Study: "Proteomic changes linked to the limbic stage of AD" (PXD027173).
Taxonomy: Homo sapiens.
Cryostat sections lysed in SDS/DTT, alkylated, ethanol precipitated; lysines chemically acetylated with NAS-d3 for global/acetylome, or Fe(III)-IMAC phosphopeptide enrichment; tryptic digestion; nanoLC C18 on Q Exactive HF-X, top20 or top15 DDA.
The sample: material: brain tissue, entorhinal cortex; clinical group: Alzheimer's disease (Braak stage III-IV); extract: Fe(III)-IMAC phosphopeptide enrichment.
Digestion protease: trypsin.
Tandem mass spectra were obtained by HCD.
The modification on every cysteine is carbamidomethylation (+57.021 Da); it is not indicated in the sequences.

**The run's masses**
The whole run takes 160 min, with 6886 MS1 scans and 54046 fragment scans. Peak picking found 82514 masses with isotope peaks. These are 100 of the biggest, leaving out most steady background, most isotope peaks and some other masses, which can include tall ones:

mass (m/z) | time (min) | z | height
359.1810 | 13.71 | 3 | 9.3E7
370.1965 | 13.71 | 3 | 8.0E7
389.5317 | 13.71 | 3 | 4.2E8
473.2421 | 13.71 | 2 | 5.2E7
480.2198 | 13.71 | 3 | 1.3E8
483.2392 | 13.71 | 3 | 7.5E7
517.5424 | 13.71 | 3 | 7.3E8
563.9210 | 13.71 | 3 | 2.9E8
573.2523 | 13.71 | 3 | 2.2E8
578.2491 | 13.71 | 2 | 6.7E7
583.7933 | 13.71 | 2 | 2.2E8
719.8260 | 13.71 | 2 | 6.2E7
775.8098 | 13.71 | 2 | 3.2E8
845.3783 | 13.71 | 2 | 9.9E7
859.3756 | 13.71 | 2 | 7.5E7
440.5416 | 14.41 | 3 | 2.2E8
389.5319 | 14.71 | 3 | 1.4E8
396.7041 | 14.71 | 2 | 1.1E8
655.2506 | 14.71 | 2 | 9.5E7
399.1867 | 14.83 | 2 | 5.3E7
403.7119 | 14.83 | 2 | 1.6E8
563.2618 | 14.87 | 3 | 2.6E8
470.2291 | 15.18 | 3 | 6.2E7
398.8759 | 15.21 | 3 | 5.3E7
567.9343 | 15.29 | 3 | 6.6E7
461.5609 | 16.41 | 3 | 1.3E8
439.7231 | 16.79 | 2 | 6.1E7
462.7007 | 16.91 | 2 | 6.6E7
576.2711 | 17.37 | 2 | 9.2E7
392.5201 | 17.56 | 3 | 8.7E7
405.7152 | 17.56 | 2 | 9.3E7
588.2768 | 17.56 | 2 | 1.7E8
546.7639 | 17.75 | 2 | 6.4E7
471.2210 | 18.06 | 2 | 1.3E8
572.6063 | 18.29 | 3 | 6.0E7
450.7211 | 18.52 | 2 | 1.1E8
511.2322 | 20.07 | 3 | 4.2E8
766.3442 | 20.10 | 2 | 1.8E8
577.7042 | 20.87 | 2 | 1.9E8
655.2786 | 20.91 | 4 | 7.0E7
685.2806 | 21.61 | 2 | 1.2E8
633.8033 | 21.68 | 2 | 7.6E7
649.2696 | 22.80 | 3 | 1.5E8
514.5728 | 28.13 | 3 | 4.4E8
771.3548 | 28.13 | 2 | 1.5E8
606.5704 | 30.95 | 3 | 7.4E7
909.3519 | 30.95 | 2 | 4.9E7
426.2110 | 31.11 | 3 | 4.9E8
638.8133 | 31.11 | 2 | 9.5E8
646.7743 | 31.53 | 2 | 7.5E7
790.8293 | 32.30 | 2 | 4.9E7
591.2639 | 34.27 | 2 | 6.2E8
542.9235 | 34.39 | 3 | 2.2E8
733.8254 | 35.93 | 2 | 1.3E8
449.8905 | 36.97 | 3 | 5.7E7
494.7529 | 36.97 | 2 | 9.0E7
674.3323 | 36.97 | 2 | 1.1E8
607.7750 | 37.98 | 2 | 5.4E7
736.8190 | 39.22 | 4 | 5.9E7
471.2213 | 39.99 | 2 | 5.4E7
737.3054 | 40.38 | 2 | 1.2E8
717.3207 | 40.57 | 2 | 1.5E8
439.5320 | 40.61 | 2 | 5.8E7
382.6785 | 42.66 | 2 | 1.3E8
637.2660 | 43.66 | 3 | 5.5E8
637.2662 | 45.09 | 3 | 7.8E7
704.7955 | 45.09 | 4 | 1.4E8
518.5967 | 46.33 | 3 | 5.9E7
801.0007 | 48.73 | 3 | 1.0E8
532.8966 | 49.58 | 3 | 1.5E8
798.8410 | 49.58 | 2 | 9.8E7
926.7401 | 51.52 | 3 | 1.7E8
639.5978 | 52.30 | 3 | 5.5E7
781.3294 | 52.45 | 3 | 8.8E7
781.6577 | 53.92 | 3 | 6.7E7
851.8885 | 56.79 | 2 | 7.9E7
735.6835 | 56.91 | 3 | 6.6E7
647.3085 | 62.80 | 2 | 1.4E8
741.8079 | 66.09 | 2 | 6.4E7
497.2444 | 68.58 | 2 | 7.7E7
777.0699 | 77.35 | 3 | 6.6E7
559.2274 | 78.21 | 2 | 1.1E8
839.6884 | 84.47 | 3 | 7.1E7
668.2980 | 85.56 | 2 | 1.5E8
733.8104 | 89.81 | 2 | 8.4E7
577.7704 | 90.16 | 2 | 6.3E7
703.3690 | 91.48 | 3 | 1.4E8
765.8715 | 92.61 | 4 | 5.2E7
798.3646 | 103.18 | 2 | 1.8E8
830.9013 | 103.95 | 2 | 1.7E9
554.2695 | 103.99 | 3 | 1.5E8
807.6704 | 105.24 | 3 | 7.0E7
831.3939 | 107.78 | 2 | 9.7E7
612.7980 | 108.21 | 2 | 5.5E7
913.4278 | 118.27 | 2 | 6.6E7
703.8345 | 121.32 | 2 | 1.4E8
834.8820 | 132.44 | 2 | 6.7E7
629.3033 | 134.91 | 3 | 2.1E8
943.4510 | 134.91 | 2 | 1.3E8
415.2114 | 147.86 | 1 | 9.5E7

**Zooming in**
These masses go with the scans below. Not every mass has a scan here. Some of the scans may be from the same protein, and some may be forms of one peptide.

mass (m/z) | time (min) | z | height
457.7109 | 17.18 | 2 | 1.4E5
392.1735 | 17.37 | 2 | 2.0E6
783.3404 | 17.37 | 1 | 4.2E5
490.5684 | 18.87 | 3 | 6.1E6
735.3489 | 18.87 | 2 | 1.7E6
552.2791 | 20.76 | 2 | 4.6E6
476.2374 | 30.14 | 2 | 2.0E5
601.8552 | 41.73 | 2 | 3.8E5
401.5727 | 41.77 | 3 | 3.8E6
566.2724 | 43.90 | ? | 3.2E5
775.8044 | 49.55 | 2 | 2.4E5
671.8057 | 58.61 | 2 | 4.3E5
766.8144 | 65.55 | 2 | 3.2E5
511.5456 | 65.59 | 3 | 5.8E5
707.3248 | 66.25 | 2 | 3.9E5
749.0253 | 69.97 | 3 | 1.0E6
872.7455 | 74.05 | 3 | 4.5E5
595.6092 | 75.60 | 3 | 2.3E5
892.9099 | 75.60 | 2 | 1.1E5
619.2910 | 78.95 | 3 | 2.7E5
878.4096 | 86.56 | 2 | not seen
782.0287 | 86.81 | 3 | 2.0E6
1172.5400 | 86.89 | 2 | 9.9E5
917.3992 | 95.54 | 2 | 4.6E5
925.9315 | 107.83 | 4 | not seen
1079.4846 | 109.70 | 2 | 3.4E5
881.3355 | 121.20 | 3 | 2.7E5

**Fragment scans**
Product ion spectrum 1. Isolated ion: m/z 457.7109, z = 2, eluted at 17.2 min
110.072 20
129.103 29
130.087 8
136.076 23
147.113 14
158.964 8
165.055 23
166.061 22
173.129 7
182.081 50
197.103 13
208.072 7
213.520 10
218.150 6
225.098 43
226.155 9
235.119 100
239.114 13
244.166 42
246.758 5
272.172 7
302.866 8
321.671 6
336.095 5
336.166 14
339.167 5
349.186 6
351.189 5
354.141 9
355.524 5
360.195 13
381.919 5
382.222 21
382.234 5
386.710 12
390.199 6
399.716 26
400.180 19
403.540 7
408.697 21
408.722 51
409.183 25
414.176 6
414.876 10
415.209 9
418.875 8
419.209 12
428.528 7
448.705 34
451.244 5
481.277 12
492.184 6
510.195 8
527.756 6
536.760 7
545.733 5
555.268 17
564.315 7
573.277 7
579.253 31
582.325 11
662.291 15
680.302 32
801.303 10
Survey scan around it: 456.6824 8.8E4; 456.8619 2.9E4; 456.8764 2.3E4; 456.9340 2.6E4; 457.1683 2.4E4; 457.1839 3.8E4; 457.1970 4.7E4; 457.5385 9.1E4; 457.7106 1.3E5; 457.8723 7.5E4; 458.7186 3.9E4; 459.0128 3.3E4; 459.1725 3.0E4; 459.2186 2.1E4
Peaks accounted for: 147.113 y1+, 244.166 y2+, 579.253 y5+, 680.302 y6+, 409.183 y7++, 235.119 b2+, 336.166 b3+, 129.103 y1-H2O+, 130.087 y1-NH3+, 226.155 y2-H2O+, 481.277 y5-H3PO4+, 582.325 y6-H3PO4+, 662.291 y6-H2O+, 360.195 y7-H3PO4++, 400.180 y7-H2O++, 415.209 b4-H2O+, 573.277 b6-H3PO4+, 408.722 precursor-H3PO4++, 448.705 precursor-H2O++, 239.114 internal HT, 336.095 internal PGT[+79.9663], 110.072 imm. H
Sequences that fit:
#1 PHTPGT[+79.9663]PK, firm, 99%
From: Microtubule-associated protein 2 (MAP2, P11137)

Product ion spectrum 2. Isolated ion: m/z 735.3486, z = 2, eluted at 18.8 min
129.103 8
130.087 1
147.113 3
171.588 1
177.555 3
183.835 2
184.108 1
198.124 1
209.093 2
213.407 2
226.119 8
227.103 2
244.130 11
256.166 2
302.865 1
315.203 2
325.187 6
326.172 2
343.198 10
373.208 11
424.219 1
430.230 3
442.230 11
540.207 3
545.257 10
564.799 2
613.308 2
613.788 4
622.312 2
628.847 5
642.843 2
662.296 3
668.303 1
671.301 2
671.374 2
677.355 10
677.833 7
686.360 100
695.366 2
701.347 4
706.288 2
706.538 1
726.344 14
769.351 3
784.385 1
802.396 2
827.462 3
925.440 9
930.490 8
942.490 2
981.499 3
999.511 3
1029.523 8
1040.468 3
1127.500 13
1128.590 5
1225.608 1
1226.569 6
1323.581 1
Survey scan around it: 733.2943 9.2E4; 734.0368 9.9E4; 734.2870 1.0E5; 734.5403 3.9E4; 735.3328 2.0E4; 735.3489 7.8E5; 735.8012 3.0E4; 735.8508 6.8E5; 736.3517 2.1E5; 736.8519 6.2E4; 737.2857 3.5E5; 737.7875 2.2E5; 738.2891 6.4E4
Peaks accounted for: 147.113 y1+, 373.208 y3+, 540.207 y4+, 668.303 y5+, 769.351 y6+, 925.440 y8+, 1040.468 y9+, 1127.500 y10+, 1226.569 y11+, 613.788 y11++, 677.833 y12++, 244.130 b2+, 343.198 b3+, 430.230 b4+, 545.257 b5+, 701.347 b7+, 802.396 b8+, 930.490 b9+, 1323.581 b12+, 662.296 b12++, 129.103 y1-H2O+, 130.087 y1-NH3+, 442.230 y4-H3PO4+, 671.374 y6-H3PO4+, 827.462 y8-H3PO4+, 942.490 y9-H3PO4+, 1029.523 y10-H3PO4+, 1128.590 y11-H3PO4+, 564.799 y11-H3PO4++, 628.847 y12-H3PO4++, 226.119 b2-H2O+, 227.103 b2-NH3+, 325.187 b3-H2O+, 326.172 b3-NH3+, 784.385 b8-H2O+, 999.511 b10-H3PO4+, 1225.608 b12-H3PO4+, 613.308 b12-H3PO4++, 315.203 a3+, 686.360 precursor-H3PO4++, 726.344 precursor-H2O++
Sequences that fit:
#1 DKVSDGVTKS[+79.9663]PEK, firm, 99%
From: Microtubule-associated protein 2 (MAP2, P11137)

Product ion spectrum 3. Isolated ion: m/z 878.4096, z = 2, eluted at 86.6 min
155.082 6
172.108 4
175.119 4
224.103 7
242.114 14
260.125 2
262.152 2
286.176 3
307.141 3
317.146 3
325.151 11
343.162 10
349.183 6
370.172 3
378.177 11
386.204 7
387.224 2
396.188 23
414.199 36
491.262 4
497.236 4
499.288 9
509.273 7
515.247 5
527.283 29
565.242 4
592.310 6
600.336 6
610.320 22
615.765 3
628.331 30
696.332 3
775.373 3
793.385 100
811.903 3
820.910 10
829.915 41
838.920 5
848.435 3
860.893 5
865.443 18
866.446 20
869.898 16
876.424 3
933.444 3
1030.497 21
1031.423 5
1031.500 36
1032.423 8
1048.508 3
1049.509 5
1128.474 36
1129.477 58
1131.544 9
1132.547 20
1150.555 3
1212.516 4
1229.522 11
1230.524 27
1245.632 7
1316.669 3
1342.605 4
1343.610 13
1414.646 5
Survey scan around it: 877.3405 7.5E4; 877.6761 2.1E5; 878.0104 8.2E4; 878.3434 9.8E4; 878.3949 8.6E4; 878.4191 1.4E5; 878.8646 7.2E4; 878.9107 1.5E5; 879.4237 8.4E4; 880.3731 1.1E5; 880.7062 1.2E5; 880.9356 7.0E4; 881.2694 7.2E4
Peaks accounted for: 175.119 y1+, 262.152 y2+, 349.183 y3+, 696.332 y6+, 793.385 y7+, 1031.423 y9+, 1128.474 y10+, 1229.522 y11+, 1342.605 y12+, 155.082 b2+, 242.114 b3+, 343.162 b4+, 414.199 b5+, 527.283 b6+, 628.331 b7+, 775.373 y7-H2O+, 876.424 y8-H3PO4+, 933.444 y9-H3PO4+, 1030.497 y10-H3PO4+, 1131.544 y11-H3PO4+, 224.103 b3-H2O+, 325.151 b4-H2O+, 396.188 b5-H2O+, 509.273 b6-H2O+, 610.320 b7-H2O+, 865.443 b10-H3PO4+, 386.204 a5+, 499.288 a6+, 600.336 a7+, 260.125 internal STA, 286.176 internal TAI, 317.146 internal GSTA, 387.224 internal TAIT, 866.446 b10-H3PO4+ iso1
Sequences that fit:
#1 PGSTAITPGT[+79.9663]PPSYSSR, good, 90%
From: Microtubule-associated protein 2 (MAP2, P11137)

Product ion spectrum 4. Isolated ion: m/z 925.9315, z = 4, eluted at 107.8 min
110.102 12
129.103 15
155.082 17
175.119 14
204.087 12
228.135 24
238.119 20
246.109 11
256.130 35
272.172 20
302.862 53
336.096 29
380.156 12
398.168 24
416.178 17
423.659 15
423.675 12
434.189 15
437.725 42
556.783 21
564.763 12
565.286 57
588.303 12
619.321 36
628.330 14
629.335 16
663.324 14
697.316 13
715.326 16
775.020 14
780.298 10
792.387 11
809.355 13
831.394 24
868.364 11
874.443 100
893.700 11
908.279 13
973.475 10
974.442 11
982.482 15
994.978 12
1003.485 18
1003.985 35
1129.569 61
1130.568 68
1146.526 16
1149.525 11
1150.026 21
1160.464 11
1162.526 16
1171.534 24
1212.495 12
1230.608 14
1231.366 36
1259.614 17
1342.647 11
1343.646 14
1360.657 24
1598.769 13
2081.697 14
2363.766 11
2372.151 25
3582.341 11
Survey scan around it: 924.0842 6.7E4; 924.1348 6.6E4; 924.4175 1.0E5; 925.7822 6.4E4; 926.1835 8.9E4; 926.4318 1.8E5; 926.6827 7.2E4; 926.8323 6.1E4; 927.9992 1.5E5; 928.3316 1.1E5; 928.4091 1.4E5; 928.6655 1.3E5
Peaks accounted for: 175.119 y1+, 272.172 y2+, 619.321 y5+, 874.443 y8+, 437.725 y8++, 1129.569 y11+, 565.286 y11++, 1230.608 y12+, 246.109 b3+, 434.189 b5+, 974.442 b11+, 1146.526 b13+, 1259.614 b14+, 416.178 b5-H2O+, 715.326 b8-H2O+, 1342.647 b15-H3PO4+, 2372.151 b25-H3PO4+, 155.082 internal PG, 238.119 internal TPG-H2O, 256.130 internal TPG, 336.096 internal T[+79.9663]PG, 1130.568 y11+ iso1, 1343.646 b15-H3PO4+ iso1
Sequences that fit:
#1 SGTSTPTTPGSTAIT[+79.9663]PGTPPSYSSRTPGTPGTPSYPR selected as M+1, tentative, 45%
#2 SGTSTPTTPGSTAITPGT[+79.9663]PPSYSSRTPGTPGTPSYPR selected as M+1, speculative, 20%
#3 SGTSTPTTPGSTAITPGTPPS[+79.9663]YSSRTPGTPGTPSYPR selected as M+1, speculative, 5%
The peaks do not settle the modification site.
From: Microtubule-associated protein 2 (MAP2, P11137), if the peptide is right

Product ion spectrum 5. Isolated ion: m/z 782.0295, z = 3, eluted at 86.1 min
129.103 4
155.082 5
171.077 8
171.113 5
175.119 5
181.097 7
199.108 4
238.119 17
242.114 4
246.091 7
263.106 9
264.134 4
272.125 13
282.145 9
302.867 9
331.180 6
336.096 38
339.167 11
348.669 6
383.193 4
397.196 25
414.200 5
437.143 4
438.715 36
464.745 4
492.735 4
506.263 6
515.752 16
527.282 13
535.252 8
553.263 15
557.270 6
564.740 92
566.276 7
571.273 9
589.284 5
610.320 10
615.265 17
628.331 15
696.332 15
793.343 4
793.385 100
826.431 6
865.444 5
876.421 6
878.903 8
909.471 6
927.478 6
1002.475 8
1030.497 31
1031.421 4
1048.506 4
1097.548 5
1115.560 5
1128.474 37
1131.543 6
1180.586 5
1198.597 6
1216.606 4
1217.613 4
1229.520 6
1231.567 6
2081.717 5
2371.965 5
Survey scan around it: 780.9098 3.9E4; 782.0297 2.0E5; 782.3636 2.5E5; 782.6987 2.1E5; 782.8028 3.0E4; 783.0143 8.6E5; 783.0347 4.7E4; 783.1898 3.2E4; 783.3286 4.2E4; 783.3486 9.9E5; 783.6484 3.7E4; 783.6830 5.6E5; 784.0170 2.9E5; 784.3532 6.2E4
Relative to scan 3, this peptide measures about 588.26 Da heavier. Recurring here: scan 3's y1+, y6+, y7+, y9+, y10+ and y11+. Moved by the same mass: that scan's b5+ to 1002.475 (b11+ here), b6+ to 1115.560 (b12+ here), b7+ to 1216.606 (b13+ here).
Peaks accounted for: 175.119 y1+, 696.332 y6+, 348.669 y6++, 793.385 y7+, 397.196 y7++, 1031.421 y9+, 1128.474 y10+, 564.740 y10++, 1229.520 y11+, 615.265 y11++, 589.284 b6+, 1002.475 b11+, 1115.560 b12+, 1216.606 b13+, 876.421 y8-H3PO4+, 438.715 y8-H3PO4++, 1030.497 y10-H3PO4+, 515.752 y10-H3PO4++, 1131.543 y11-H3PO4+, 566.276 y11-H3PO4++, 171.077 b2-H2O+, 272.125 b3-H2O+, 571.273 b6-H2O+, 1097.548 b12-H2O+, 1198.597 b13-H2O+, 155.082 internal PG, 171.113 internal TP-CO, 181.097 internal TP-H2O, 199.108 internal TP, 242.114 internal PGS, 264.134 internal PPS-H2O, 282.145 internal PPS, 336.096 internal PGT[+79.9663], 414.200 internal PGSTA, 437.143 internal TPGT[+79.9663], 527.282 internal PGSTAI, 1217.613 b13+ iso1
Sequences that fit:
#1 TSTPTTPGSTAITPGT[+79.9663]PPSYSSR, good, 90%
From: Microtubule-associated protein 2 (MAP2, P11137)

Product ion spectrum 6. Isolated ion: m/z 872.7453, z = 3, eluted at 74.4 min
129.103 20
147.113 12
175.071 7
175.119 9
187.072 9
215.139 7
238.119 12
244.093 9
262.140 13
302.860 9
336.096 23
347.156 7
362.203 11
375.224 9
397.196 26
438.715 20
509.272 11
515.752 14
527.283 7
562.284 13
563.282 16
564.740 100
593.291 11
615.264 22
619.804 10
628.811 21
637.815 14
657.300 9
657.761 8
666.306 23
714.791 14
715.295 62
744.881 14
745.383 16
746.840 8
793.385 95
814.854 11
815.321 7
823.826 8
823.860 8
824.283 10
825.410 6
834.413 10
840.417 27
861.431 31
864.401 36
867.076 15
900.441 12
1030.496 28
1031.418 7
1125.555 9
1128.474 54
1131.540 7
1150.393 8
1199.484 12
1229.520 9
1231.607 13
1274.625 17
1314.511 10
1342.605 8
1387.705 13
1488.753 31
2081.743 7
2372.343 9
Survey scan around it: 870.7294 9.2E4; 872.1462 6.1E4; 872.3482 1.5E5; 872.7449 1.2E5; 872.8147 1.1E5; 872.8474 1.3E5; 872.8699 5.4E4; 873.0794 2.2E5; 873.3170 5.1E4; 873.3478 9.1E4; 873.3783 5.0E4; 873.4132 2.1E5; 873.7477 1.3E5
Relative to scan 5, this peptide measures about 272.15 Da heavier. Shared peaks include scan 5's y1+, y7+, y7++, y9+, y10+, y10++, y11+ and y11++. Shifted by that mass: scan 5's b6+ to 861.431 (b9+ here), b11+ to 1274.625 (b14+ here), b12+ to 1387.705 (b15+ here), b13+ to 1488.753 (b16+ here).
Peaks accounted for: 175.119 y1+, 793.385 y7+, 397.196 y7++, 1031.418 y9+, 1128.474 y10+, 564.740 y10++, 1229.520 y11+, 615.264 y11++, 1342.605 y12+, 562.284 b6+, 861.431 b9+, 1274.625 b14+, 637.815 b14++, 1387.705 b15+, 1488.753 b16+, 744.881 b16++, 438.715 y8-H3PO4++, 1030.496 y10-H3PO4+, 515.752 y10-H3PO4++, 1131.540 y11-H3PO4+, 593.291 b13-H2O++, 628.811 b14-H2O++, 867.076 precursor-NH3+++, 175.071 internal SS, 215.139 internal IT, 336.096 internal PGT[+79.9663], 347.156 internal GTST, 527.283 internal PGSTAI, 745.383 b16++ iso1
Sequences that fit:
#1 KSGTSTPTTPGSTAITPGT[+79.9663]PPSYSSR, good, 90%
From: Microtubule-associated protein 2 (MAP2, P11137)

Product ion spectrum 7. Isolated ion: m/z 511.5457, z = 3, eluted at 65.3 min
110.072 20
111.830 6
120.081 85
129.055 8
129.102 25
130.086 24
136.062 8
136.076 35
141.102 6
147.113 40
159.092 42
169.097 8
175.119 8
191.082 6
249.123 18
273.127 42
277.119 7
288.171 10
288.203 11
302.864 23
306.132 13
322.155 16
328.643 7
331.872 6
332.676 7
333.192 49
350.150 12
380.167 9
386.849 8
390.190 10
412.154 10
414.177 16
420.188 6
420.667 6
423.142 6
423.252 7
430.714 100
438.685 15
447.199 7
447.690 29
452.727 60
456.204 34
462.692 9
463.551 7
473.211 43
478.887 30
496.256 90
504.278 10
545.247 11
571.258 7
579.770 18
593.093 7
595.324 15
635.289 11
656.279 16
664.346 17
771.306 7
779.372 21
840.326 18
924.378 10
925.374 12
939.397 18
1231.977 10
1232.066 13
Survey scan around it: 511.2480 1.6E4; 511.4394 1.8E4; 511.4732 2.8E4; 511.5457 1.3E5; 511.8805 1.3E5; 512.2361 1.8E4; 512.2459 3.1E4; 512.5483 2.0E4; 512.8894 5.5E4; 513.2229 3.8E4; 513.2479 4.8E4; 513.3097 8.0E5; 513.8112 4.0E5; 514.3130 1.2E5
Peaks accounted for: 147.113 y1+, 333.192 y2+, 496.256 y3+, 595.324 y4+, 277.119 b2+, 414.177 b3+, 656.279 b6+, 328.643 b6++, 771.306 b7+, 129.102 y1-H2O+, 130.086 y1-NH3+, 664.346 y5-H3PO4+, 332.676 y5-H3PO4++, 779.372 y6-H3PO4+, 390.190 y6-H3PO4++, 579.770 y10-H3PO4++, 840.326 b8-H3PO4+, 420.667 b8-H3PO4++, 939.397 b9-H3PO4+, 249.123 a2+, 478.887 precursor-H3PO4+++, 322.155 internal YW-CO, 350.150 internal YW, 380.167 internal HGGQ, 110.072 imm. H, 120.081 imm. F, 136.076 imm. Y, 159.092 imm. W
Sequences that fit:
#1 FEHGGQDS[+79.9663]VYWK, firm, 99%
From: F-box only protein 2 (FBXO2, Q9UK22)

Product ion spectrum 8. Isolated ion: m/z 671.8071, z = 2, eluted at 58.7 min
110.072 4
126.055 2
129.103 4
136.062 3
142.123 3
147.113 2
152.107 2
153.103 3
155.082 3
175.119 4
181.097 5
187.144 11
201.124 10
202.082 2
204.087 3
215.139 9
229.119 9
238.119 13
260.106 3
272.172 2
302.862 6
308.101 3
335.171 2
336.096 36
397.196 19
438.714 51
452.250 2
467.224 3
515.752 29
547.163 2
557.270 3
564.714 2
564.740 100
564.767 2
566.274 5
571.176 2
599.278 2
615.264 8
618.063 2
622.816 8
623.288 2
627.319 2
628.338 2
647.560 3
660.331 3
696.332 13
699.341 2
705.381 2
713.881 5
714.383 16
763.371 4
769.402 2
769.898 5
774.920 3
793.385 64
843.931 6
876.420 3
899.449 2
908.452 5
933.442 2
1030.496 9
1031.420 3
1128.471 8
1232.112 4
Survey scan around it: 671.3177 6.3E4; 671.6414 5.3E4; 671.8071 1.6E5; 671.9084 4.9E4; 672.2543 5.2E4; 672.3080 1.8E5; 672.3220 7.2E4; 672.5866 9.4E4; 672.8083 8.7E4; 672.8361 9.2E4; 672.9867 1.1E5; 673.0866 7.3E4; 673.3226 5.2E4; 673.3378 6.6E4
Relative to scan 3, the neutral mass is about 413.20 Da lighter. Shared peaks include scan 3's y1+, y6+, y7+, y9+ and y10+.
Peaks accounted for: 175.119 y1+, 599.278 y5+, 696.332 y6+, 793.385 y7+, 397.196 y7++, 1031.420 y9+, 1128.471 y10+, 564.740 y10++, 615.264 y11++, 215.139 b2+, 876.420 y8-H3PO4+, 438.714 y8-H3PO4++, 933.442 y9-H3PO4+, 467.224 y9-H3PO4++, 1030.496 y10-H3PO4+, 515.752 y10-H3PO4++, 566.274 y11-H3PO4++, 452.250 b5-H3PO4+, 187.144 a2+, 622.816 precursor-H3PO4++, 155.082 internal PG, 336.096 internal PGT[+79.9663]
Sequences that fit:
#1 ITPGT[+79.9663]PPSYSSR, firm, 99%
From: Microtubule-associated protein 2 (MAP2, P11137)

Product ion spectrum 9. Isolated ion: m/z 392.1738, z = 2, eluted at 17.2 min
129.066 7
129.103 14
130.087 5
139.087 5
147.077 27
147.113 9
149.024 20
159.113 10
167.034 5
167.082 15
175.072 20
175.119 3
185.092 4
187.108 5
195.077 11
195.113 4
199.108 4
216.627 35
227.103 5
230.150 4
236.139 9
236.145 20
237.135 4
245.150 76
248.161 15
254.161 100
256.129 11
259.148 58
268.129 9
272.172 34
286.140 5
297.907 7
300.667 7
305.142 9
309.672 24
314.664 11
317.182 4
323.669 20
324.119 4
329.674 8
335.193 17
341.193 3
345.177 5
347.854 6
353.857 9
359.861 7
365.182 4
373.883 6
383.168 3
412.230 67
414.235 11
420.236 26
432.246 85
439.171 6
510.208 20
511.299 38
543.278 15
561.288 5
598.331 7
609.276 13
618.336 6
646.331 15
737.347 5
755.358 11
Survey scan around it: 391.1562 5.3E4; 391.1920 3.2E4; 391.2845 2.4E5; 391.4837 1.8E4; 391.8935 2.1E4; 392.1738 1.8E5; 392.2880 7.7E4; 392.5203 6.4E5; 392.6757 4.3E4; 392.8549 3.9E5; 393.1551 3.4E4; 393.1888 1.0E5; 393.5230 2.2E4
Peaks accounted for: 175.119 y1+, 272.172 y2+, 439.171 y3+, 510.208 y4+, 609.276 y5+, 305.142 y5++, 175.072 b2+, 345.177 b4+, 254.161 y2-H2O+, 341.193 y3-H3PO4+, 412.230 y4-H3PO4+, 511.299 y5-H3PO4+, 598.331 y6-H3PO4+, 256.129 b3-H2O+, 147.077 a2+, 317.182 a4+, 383.168 precursor-H2O++
Sequences that fit:
#1 SSVAS[+79.9663]PR, firm, 99%
From: Microtubule-associated protein 2 (MAP2, P11137)

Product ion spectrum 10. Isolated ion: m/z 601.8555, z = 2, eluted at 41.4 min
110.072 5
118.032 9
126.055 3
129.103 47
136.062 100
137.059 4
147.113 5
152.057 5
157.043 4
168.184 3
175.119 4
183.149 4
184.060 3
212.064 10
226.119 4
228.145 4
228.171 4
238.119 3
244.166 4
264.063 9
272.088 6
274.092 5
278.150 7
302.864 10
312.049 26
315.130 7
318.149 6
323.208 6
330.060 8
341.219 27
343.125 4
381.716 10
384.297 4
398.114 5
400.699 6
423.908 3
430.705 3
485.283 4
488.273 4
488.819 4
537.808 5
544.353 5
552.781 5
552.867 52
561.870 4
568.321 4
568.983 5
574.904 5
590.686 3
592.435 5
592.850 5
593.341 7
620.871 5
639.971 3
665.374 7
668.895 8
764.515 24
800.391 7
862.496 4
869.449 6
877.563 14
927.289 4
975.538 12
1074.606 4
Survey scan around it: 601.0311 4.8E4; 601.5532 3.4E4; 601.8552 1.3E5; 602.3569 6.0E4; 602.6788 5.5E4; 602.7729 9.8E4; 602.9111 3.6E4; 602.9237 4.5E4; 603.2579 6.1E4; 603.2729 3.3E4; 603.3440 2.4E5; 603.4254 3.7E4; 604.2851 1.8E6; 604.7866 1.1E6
Peaks accounted for: 147.113 y1+, 244.166 y2+, 341.219 y3+, 975.538 y8+, 488.273 y8++, 1074.606 y9+, 537.808 y9++, 228.171 b2+, 862.496 b7+, 129.103 y1-H2O+, 323.208 y3-H2O+, 877.563 y8-H3PO4+, 488.819 y9-H3PO4++, 764.515 b7-H3PO4+, 552.867 precursor-H3PO4++, 592.850 precursor-H2O++, 593.341 precursor-NH3++
Sequences that fit:
#1 KVAIIRT[+79.9663]PPK, firm, 98%
From: Microtubule-associated protein 2 (MAP2, P11137)

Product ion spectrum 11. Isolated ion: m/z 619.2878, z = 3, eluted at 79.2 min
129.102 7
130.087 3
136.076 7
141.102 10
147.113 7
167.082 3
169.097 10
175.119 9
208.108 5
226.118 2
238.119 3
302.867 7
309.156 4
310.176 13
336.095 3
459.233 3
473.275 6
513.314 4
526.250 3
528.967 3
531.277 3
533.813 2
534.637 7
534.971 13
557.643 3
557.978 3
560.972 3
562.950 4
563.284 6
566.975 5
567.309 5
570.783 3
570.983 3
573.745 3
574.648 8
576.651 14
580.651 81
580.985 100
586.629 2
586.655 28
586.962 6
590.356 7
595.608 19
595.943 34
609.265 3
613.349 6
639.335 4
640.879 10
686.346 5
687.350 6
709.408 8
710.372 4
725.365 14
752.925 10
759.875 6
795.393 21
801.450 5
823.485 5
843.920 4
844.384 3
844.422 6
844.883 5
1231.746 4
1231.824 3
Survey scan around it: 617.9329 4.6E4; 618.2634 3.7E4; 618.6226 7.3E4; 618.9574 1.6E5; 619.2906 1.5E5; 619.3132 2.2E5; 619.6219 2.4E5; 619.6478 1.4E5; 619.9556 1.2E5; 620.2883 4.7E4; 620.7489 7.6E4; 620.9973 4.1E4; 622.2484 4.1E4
Peaks accounted for: 147.113 y1+, 310.176 y2+, 526.250 y4+, 639.335 y5+, 710.372 y6+, 725.365 y12++, 844.384 y14++, 595.608 y15+++, 169.097 b2+, 573.745 b10++, 609.265 b11++, 129.102 y1-H2O+, 130.087 y1-NH3+, 759.875 y13-H3PO4++, 795.393 y14-H3PO4++, 843.920 y15-H3PO4++, 309.156 b4-H3PO4+, 141.102 a2+, 586.629 precursor-H3PO4+++, 336.095 internal PAS[+79.9663], 136.076 imm. Y, 595.943 y15+++ iso1, 844.422 y15-H3PO4++ iso1, 844.883 y14++ iso1
Sequences that fit:
#1 APAS[+79.9663]PEREEVALSEYK, firm, 99%
From: Microtubule-associated protein 2 (MAP2, P11137)

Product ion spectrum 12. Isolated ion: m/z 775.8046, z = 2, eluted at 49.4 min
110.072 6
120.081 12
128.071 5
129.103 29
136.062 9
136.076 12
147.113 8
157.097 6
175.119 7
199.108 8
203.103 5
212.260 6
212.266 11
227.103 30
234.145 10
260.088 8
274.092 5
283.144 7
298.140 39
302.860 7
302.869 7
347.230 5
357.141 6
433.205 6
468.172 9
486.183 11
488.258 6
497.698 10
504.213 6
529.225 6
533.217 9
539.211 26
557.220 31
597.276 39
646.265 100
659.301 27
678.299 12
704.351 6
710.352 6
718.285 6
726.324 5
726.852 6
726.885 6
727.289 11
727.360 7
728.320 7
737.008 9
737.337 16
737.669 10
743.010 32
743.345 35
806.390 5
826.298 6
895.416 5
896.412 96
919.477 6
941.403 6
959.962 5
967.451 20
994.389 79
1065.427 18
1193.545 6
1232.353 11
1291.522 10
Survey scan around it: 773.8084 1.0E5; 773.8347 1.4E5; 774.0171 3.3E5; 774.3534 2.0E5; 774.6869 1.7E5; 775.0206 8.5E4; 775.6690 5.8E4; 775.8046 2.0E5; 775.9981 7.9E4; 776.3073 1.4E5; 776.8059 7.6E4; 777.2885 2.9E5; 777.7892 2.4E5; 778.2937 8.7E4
Peaks accounted for: 433.205 y3+, 659.301 y5+, 826.298 y6+, 994.389 y8+, 497.698 y8++, 1065.427 y9+, 533.217 y9++, 1291.522 y11+, 646.265 y11++, 718.285 y13++, 260.088 b3+, 357.141 b4+, 486.183 b5+, 557.220 b6+, 728.320 y6-H3PO4+, 896.412 y8-H3PO4+, 967.451 y9-H3PO4+, 1193.545 y11-H3PO4+, 597.276 y11-H3PO4++, 468.172 b5-H2O+, 539.211 b6-H2O+, 529.225 a6+, 199.108 internal PE-CO, 227.103 internal PE, 298.140 internal PEA
Sequences that fit:
#1 DGSPEAPAS[+79.9663]PEREE, firm, 99%
From: Microtubule-associated protein 2 (MAP2, P11137)

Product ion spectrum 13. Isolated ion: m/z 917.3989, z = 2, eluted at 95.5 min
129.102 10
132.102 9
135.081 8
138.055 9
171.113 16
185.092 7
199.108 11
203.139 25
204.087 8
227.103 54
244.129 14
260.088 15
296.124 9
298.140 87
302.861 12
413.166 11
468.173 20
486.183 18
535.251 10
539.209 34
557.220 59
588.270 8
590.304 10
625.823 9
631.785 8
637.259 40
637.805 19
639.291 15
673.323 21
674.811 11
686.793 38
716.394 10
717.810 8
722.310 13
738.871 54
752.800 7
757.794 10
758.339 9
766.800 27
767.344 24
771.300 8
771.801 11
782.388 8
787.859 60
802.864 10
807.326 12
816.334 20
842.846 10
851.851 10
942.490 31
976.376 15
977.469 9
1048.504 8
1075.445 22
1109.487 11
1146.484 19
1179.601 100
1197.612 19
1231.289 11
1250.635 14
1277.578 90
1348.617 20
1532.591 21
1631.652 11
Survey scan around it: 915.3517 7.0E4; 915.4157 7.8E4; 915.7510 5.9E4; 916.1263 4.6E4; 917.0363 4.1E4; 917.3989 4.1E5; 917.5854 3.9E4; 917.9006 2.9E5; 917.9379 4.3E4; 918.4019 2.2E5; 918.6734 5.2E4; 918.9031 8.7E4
Relative to scan 12, the neutral mass is about 283.19 Da heavier. The peaks in common include scan 12's b3+, b5+ and b6+. Moved by the same mass, divided by the ion's charge: scan 12's y3+ to 716.394 (y6+ here), y5+ to 942.490 (y8+ here), y6+ to 1109.487 (y9+ here), y8+ to 1277.578 (y11+ here), y8++ to 639.291 (y11++ here).
Peaks accounted for: 132.102 y1+, 203.139 y2+, 716.394 y6+, 942.490 y8+, 1109.487 y9+, 1277.578 y11+, 639.291 y11++, 1348.617 y12+, 674.811 y12++, 787.859 y14++, 260.088 b3+, 486.183 b5+, 557.220 b6+, 1532.591 b14+, 766.800 b14++, 1631.652 b15+, 816.334 b15++, 851.851 b16++, 1179.601 y11-H3PO4+, 590.304 y11-H3PO4++, 1250.635 y12-H3PO4+, 625.823 y12-H3PO4++, 738.871 y14-H3PO4++, 782.388 y15-H3PO4++, 468.173 b5-H2O+, 539.209 b6-H2O+, 717.810 b14-H3PO4++, 757.794 b14-H2O++, 767.344 b15-H3PO4++, 807.326 b15-H2O++, 802.864 b16-H3PO4++, 842.846 b16-H2O++, 171.113 internal VA, 185.092 internal SP, 199.108 internal PE-CO, 227.103 internal PE, 298.140 internal PEA
Sequences that fit:
#1 DGSPEAPAS[+79.9663]PEREEVAL, firm, 99%
From: Microtubule-associated protein 2 (MAP2, P11137)

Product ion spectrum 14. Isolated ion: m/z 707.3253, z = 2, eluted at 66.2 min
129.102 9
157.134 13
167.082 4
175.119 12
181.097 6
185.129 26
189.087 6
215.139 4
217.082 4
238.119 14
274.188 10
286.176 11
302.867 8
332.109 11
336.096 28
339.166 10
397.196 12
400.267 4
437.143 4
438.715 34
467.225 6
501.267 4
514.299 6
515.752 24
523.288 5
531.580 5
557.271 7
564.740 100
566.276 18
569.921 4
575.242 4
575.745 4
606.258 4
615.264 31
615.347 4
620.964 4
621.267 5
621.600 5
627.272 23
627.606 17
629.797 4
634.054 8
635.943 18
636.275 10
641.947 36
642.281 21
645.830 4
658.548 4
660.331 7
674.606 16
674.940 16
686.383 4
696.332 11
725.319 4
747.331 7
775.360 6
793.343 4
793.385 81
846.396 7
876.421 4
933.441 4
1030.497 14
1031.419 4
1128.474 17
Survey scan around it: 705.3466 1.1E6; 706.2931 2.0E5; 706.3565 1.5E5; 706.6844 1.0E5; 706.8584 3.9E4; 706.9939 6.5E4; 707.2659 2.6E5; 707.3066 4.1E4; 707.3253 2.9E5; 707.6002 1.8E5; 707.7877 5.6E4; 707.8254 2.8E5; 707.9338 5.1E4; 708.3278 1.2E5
Against scan 8, this peptide measures about 71.04 Da heavier. Recurring here: scan 8's y1+, y6+, y7+, y7++, y9+, y10+, y10++ and y11++. Moved by the same mass: that scan's b2+ to 286.176 (b3+ here).
Peaks accounted for: 175.119 y1+, 696.332 y6+, 793.385 y7+, 397.196 y7++, 1031.419 y9+, 1128.474 y10+, 564.740 y10++, 615.264 y11++, 185.129 b2+, 286.176 b3+, 621.267 b6+, 876.421 y8-H3PO4+, 438.715 y8-H3PO4++, 933.441 y9-H3PO4+, 467.225 y9-H3PO4++, 1030.497 y10-H3PO4+, 515.752 y10-H3PO4++, 566.276 y11-H3PO4++, 606.258 y11-H2O++, 523.288 b6-H3PO4+, 157.134 a2+, 215.139 internal IT, 336.096 internal PGT[+79.9663], 437.143 internal TPGT[+79.9663]
Sequences that fit:
#1 AITPGT[+79.9663]PPSYSSR, firm, 99%
From: Microtubule-associated protein 2 (MAP2, P11137)

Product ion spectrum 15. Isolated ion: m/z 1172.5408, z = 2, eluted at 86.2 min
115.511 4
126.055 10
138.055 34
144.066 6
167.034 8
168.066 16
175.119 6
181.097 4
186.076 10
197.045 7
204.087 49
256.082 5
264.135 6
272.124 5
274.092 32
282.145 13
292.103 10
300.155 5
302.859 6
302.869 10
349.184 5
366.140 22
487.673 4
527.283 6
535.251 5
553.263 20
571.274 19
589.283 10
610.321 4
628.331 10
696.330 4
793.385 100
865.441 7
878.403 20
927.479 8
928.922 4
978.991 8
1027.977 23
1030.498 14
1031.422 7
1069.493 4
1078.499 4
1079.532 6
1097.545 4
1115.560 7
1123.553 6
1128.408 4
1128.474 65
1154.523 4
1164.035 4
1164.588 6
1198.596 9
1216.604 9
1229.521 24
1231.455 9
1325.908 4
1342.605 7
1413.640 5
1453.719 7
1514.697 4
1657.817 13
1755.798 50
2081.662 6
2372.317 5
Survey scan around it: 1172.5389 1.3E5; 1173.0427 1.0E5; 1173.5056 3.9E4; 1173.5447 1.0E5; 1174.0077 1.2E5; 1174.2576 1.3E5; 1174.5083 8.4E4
The same neutral mass as scan 5, in a different charge state and at about the same time. Recurring here: scan 5's b12+, b13+, y1+, y6+, y7+, y9+, y10+ and y11+.
Peaks accounted for: 175.119 y1+, 349.184 y3+, 696.330 y6+, 793.385 y7+, 1031.422 y9+, 1128.474 y10+, 1229.521 y11+, 1342.605 y12+, 1413.640 y13+, 1514.697 y14+, 1755.798 y17+, 878.403 y17++, 928.922 y18++, 1027.977 y20++, 1078.499 y21++, 589.283 b6+, 1115.560 b12+, 1216.604 b13+, 1030.498 y10-H3PO4+, 1657.817 y17-H3PO4+, 978.991 y20-H3PO4++, 1069.493 y21-H2O++, 272.124 b3-H2O+, 571.274 b6-H2O+, 1097.545 b12-H2O+, 1198.596 b13-H2O+, 1453.719 b16-H3PO4+, 1123.553 precursor-H3PO4++, 1164.035 precursor-NH3++, 264.135 internal PPS-H2O, 282.145 internal PPS, 300.155 internal TPT, 527.283 internal PGSTAI
Sequences that fit:
#1 TSTPTTPGSTAITPGT[+79.9663]PPSYSSR, firm, 99%
From: Microtubule-associated protein 2 (MAP2, P11137)

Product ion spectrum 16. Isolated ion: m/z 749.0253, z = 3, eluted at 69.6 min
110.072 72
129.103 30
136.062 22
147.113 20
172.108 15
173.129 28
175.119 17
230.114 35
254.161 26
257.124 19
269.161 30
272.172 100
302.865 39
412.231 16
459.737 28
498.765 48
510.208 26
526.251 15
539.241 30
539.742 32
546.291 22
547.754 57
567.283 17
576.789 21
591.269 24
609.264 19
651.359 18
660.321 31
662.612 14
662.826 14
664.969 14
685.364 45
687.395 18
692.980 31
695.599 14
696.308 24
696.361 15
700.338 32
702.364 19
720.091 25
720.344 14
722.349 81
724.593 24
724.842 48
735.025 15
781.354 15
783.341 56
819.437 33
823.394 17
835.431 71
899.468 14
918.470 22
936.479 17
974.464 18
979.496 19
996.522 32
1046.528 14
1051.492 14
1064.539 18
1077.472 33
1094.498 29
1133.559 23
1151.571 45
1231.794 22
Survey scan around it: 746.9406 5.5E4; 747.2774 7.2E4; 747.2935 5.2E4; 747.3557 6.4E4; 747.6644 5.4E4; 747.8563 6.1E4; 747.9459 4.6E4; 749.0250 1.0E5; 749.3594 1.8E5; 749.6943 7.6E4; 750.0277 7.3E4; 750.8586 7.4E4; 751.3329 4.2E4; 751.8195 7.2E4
Peaks accounted for: 175.119 y1+, 272.172 y2+, 510.208 y4+, 696.308 y6+, 783.341 y7+, 609.264 b6+, 722.349 b7+, 835.431 b8+, 936.479 b9+, 1064.539 b10+, 1151.571 b11+, 254.161 y2-H2O+, 412.231 y4-H3PO4+, 591.269 y5-H2O+, 685.364 y7-H3PO4+, 459.737 b9-H2O++, 1046.528 b10-H2O+, 1133.559 b11-H2O+, 567.283 b11-H2O++, 230.114 internal TQ, 110.072 imm. H
Sequences that fit:
#1 VDHGAEIITQSPGRSSVAS[+79.9663]PR selected as M+1, fair, 75%
#2 VDHGAEIITQ[+0.9840]SPGRSSVAS[+79.9663]PR, speculative, 15%
Either deamidation, or the instrument picked a heavier isotope.
From: Microtubule-associated protein 2 (MAP2, P11137)

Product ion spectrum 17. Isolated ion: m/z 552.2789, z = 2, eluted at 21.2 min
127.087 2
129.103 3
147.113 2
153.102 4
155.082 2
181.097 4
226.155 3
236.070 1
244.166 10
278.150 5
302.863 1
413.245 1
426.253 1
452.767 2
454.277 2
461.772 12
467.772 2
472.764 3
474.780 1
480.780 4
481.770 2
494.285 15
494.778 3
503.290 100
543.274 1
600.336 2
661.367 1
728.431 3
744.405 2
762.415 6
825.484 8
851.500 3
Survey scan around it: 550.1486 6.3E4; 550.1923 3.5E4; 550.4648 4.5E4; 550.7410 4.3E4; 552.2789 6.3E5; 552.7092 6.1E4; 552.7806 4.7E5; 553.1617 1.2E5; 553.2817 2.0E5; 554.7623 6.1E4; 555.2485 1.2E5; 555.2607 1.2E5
Peaks accounted for: 147.113 y1+, 244.166 y2+, 600.336 y6+, 728.431 y7+, 825.484 y8+, 413.245 y8++, 461.772 y9++, 129.103 y1-H2O+, 226.155 y2-H2O+, 452.767 y9-H2O++, 181.097 b2-H3PO4+, 278.150 b3-H3PO4+, 661.367 b7-H3PO4+, 762.415 b8-H3PO4+, 503.290 precursor-H3PO4++, 543.274 precursor-H2O++
Sequences that fit:
#1 T[+79.9663]PPKSPATPK, firm, 99%
From: Microtubule-associated protein 2 (MAP2, P11137)

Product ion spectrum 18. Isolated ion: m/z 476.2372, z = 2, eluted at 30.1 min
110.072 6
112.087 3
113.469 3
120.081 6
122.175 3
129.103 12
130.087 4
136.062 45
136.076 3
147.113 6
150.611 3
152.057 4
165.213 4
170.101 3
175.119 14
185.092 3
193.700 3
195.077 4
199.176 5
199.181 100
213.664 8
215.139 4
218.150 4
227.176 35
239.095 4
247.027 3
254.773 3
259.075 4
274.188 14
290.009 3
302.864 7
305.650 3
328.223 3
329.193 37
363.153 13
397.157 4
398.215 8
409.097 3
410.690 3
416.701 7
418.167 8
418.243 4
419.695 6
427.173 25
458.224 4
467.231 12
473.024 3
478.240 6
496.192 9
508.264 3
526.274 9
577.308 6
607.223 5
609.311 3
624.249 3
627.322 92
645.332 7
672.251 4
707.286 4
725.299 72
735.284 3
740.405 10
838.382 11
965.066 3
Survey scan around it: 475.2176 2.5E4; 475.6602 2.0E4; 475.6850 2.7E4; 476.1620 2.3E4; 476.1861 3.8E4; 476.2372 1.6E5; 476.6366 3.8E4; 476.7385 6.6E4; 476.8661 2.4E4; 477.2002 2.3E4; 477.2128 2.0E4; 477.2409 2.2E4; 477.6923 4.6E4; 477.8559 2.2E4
Peaks accounted for: 175.119 y1+, 329.193 y3+, 496.192 y4+, 624.249 y5+, 725.299 y6+, 363.153 y6++, 838.382 y7+, 419.695 y7++, 227.176 b2+, 328.223 b3+, 398.215 y4-H3PO4+, 526.274 y5-H3PO4+, 607.223 y5-NH3+, 627.322 y6-H3PO4+, 707.286 y6-H2O+, 740.405 y7-H3PO4+, 410.690 y7-H2O++, 199.181 a2+, 467.231 precursor-H2O++, 215.139 internal IT, 112.087 imm. R-NH3
Sequences that fit:
#1 IITQS[+79.9663]PGR, firm, 99%
From: Microtubule-associated protein 2 (MAP2, P11137)

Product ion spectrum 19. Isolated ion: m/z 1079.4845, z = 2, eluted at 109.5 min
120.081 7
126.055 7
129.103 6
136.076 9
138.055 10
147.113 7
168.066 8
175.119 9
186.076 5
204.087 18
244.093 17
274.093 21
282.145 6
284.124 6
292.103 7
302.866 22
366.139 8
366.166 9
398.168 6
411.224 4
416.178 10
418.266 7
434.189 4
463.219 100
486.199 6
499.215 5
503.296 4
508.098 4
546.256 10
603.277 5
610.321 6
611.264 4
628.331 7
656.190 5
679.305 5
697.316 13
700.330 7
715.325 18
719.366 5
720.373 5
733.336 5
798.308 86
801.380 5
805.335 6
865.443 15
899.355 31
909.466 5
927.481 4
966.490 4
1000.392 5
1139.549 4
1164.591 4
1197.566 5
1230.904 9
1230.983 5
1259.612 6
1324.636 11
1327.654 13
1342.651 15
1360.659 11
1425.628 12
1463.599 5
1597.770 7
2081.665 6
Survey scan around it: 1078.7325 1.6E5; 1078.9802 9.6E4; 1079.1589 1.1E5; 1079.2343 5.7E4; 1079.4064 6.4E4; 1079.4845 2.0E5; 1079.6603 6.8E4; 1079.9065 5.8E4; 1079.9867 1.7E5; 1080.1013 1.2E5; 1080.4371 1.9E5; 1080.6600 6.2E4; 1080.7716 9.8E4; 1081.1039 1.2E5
Peaks accounted for: 366.166 y3+, 463.219 y4+, 798.308 y7+, 899.355 y8+, 1425.628 y14+, 434.189 b5+, 733.336 b8+, 1259.612 b14+, 1360.659 b15+, 546.256 y5-H3PO4+, 603.277 y6-H3PO4+, 700.330 y7-H3PO4+, 801.380 y8-H3PO4+, 1327.654 y14-H3PO4+, 416.178 b5-H2O+, 715.325 b8-H2O+, 1342.651 b15-H2O+, 1597.770 b18-H3PO4+, 282.145 internal PPS, 136.076 imm. Y
Sequences that fit:
#1 SGTSTPTTPGSTAITPGT[+79.9663]PPSY, good, 90%
From: Microtubule-associated protein 2 (MAP2, P11137)

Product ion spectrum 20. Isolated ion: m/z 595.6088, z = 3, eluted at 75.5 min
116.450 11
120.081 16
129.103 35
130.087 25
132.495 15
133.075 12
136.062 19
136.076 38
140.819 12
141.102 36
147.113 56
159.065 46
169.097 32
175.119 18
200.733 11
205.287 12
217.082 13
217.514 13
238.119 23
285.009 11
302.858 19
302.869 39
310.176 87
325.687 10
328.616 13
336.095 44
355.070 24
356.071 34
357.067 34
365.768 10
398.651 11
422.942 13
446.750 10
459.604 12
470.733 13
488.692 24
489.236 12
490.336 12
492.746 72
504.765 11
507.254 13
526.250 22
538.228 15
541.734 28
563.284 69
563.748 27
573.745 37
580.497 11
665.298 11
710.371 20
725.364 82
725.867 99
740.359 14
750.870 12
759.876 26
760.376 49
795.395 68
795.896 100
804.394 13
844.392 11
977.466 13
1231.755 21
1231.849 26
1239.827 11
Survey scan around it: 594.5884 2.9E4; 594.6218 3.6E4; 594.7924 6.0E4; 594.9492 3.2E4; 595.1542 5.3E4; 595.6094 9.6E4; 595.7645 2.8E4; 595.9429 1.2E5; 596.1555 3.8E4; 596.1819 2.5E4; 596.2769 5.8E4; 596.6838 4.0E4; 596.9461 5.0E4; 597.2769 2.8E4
Against scan 11, this peptide measures about 71.04 Da lighter. Shared peaks include that scan's y1+, y2+, y4+, y6+ and y12++. Shifted by that mass, divided by the ion's charge: that scan's b10++ to 538.228 (b9++ here), b11++ to 573.745 (b10++ here).
Peaks accounted for: 147.113 y1+, 310.176 y2+, 526.250 y4+, 710.371 y6+, 725.364 y12++, 169.097 b2+, 336.095 b3+, 488.692 b8++, 538.228 b9++, 573.745 b10++, 129.103 y1-H2O+, 130.087 y1-NH3+, 759.876 y13-H3PO4++, 795.395 y14-H3PO4++, 238.119 b3-H3PO4+, 977.466 b9-H3PO4+, 489.236 b9-H3PO4++, 141.102 a2+, 740.359 internal PEREEV, 136.076 imm. Y, 725.867 y12++ iso1, 795.896 y14-H3PO4++ iso1
Sequences that fit:
#1 PAS[+79.9663]PEREEVALSEYK, firm, 99%
From: Microtubule-associated protein 2 (MAP2, P11137)

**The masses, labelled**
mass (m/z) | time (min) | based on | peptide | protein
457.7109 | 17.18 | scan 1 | PHTPGT[+79.9663]PK | MAP2
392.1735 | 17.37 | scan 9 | SSVAS[+79.9663]PR | MAP2
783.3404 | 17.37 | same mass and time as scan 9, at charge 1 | SSVAS[+79.9663]PR | MAP2
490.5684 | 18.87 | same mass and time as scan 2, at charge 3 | DKVSDGVTKS[+79.9663]PEK | MAP2
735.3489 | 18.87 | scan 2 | DKVSDGVTKS[+79.9663]PEK | MAP2
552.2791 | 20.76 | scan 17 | T[+79.9663]PPKSPATPK | MAP2
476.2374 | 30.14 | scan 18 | IITQS[+79.9663]PGR | MAP2
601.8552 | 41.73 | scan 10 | KVAIIRT[+79.9663]PPK | MAP2
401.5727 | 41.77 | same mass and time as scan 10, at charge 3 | KVAIIRT[+79.9663]PPK | MAP2
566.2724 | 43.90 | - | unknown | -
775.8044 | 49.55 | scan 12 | DGSPEAPAS[+79.9663]PEREE | MAP2
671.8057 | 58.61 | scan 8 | ITPGT[+79.9663]PPSYSSR | MAP2
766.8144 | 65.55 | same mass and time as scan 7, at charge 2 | FEHGGQDS[+79.9663]VYWK | FBXO2
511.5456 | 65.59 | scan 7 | FEHGGQDS[+79.9663]VYWK | FBXO2
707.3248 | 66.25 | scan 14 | AITPGT[+79.9663]PPSYSSR | MAP2
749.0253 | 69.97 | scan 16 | VDHGAEIITQSPGRSSVAS[+79.9663]PR selected as M+1 (uncertain) | MAP2
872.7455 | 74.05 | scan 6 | KSGTSTPTTPGSTAITPGT[+79.9663]PPSYSSR | MAP2
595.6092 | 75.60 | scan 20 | PAS[+79.9663]PEREEVALSEYK | MAP2
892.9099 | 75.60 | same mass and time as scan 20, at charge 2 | PAS[+79.9663]PEREEVALSEYK | MAP2
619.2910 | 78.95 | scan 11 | APAS[+79.9663]PEREEVALSEYK | MAP2
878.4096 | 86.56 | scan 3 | PGSTAITPGT[+79.9663]PPSYSSR | MAP2
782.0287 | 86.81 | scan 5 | TSTPTTPGSTAITPGT[+79.9663]PPSYSSR | MAP2
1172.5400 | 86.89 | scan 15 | TSTPTTPGSTAITPGT[+79.9663]PPSYSSR | MAP2
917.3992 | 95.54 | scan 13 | DGSPEAPAS[+79.9663]PEREEVAL | MAP2
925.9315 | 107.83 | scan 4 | SGTSTPTTPGSTAIT[+79.9663]PGTPPSYSSRTPGTPGTPSYPR selected as M+1 (only a guess) | MAP2, if the peptide is right
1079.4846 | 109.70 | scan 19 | SGTSTPTTPGSTAITPGT[+79.9663]PPSY | MAP2
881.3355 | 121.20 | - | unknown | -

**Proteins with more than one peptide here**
- Scans 1, 2, 3, 5, 6, 8, 9, 10, 11, 12, 13, 14, 15, 16, 17, 18, 19 and 20: 17 peptides of Microtubule-associated protein 2 (MAP2, P11137). These scans cover residues 1345-1365, 1525-1537, 1587-1612, 1626-1633, 1643-1658 and 1772-1792 of its 1827 residues. Scan 4 may belong here too.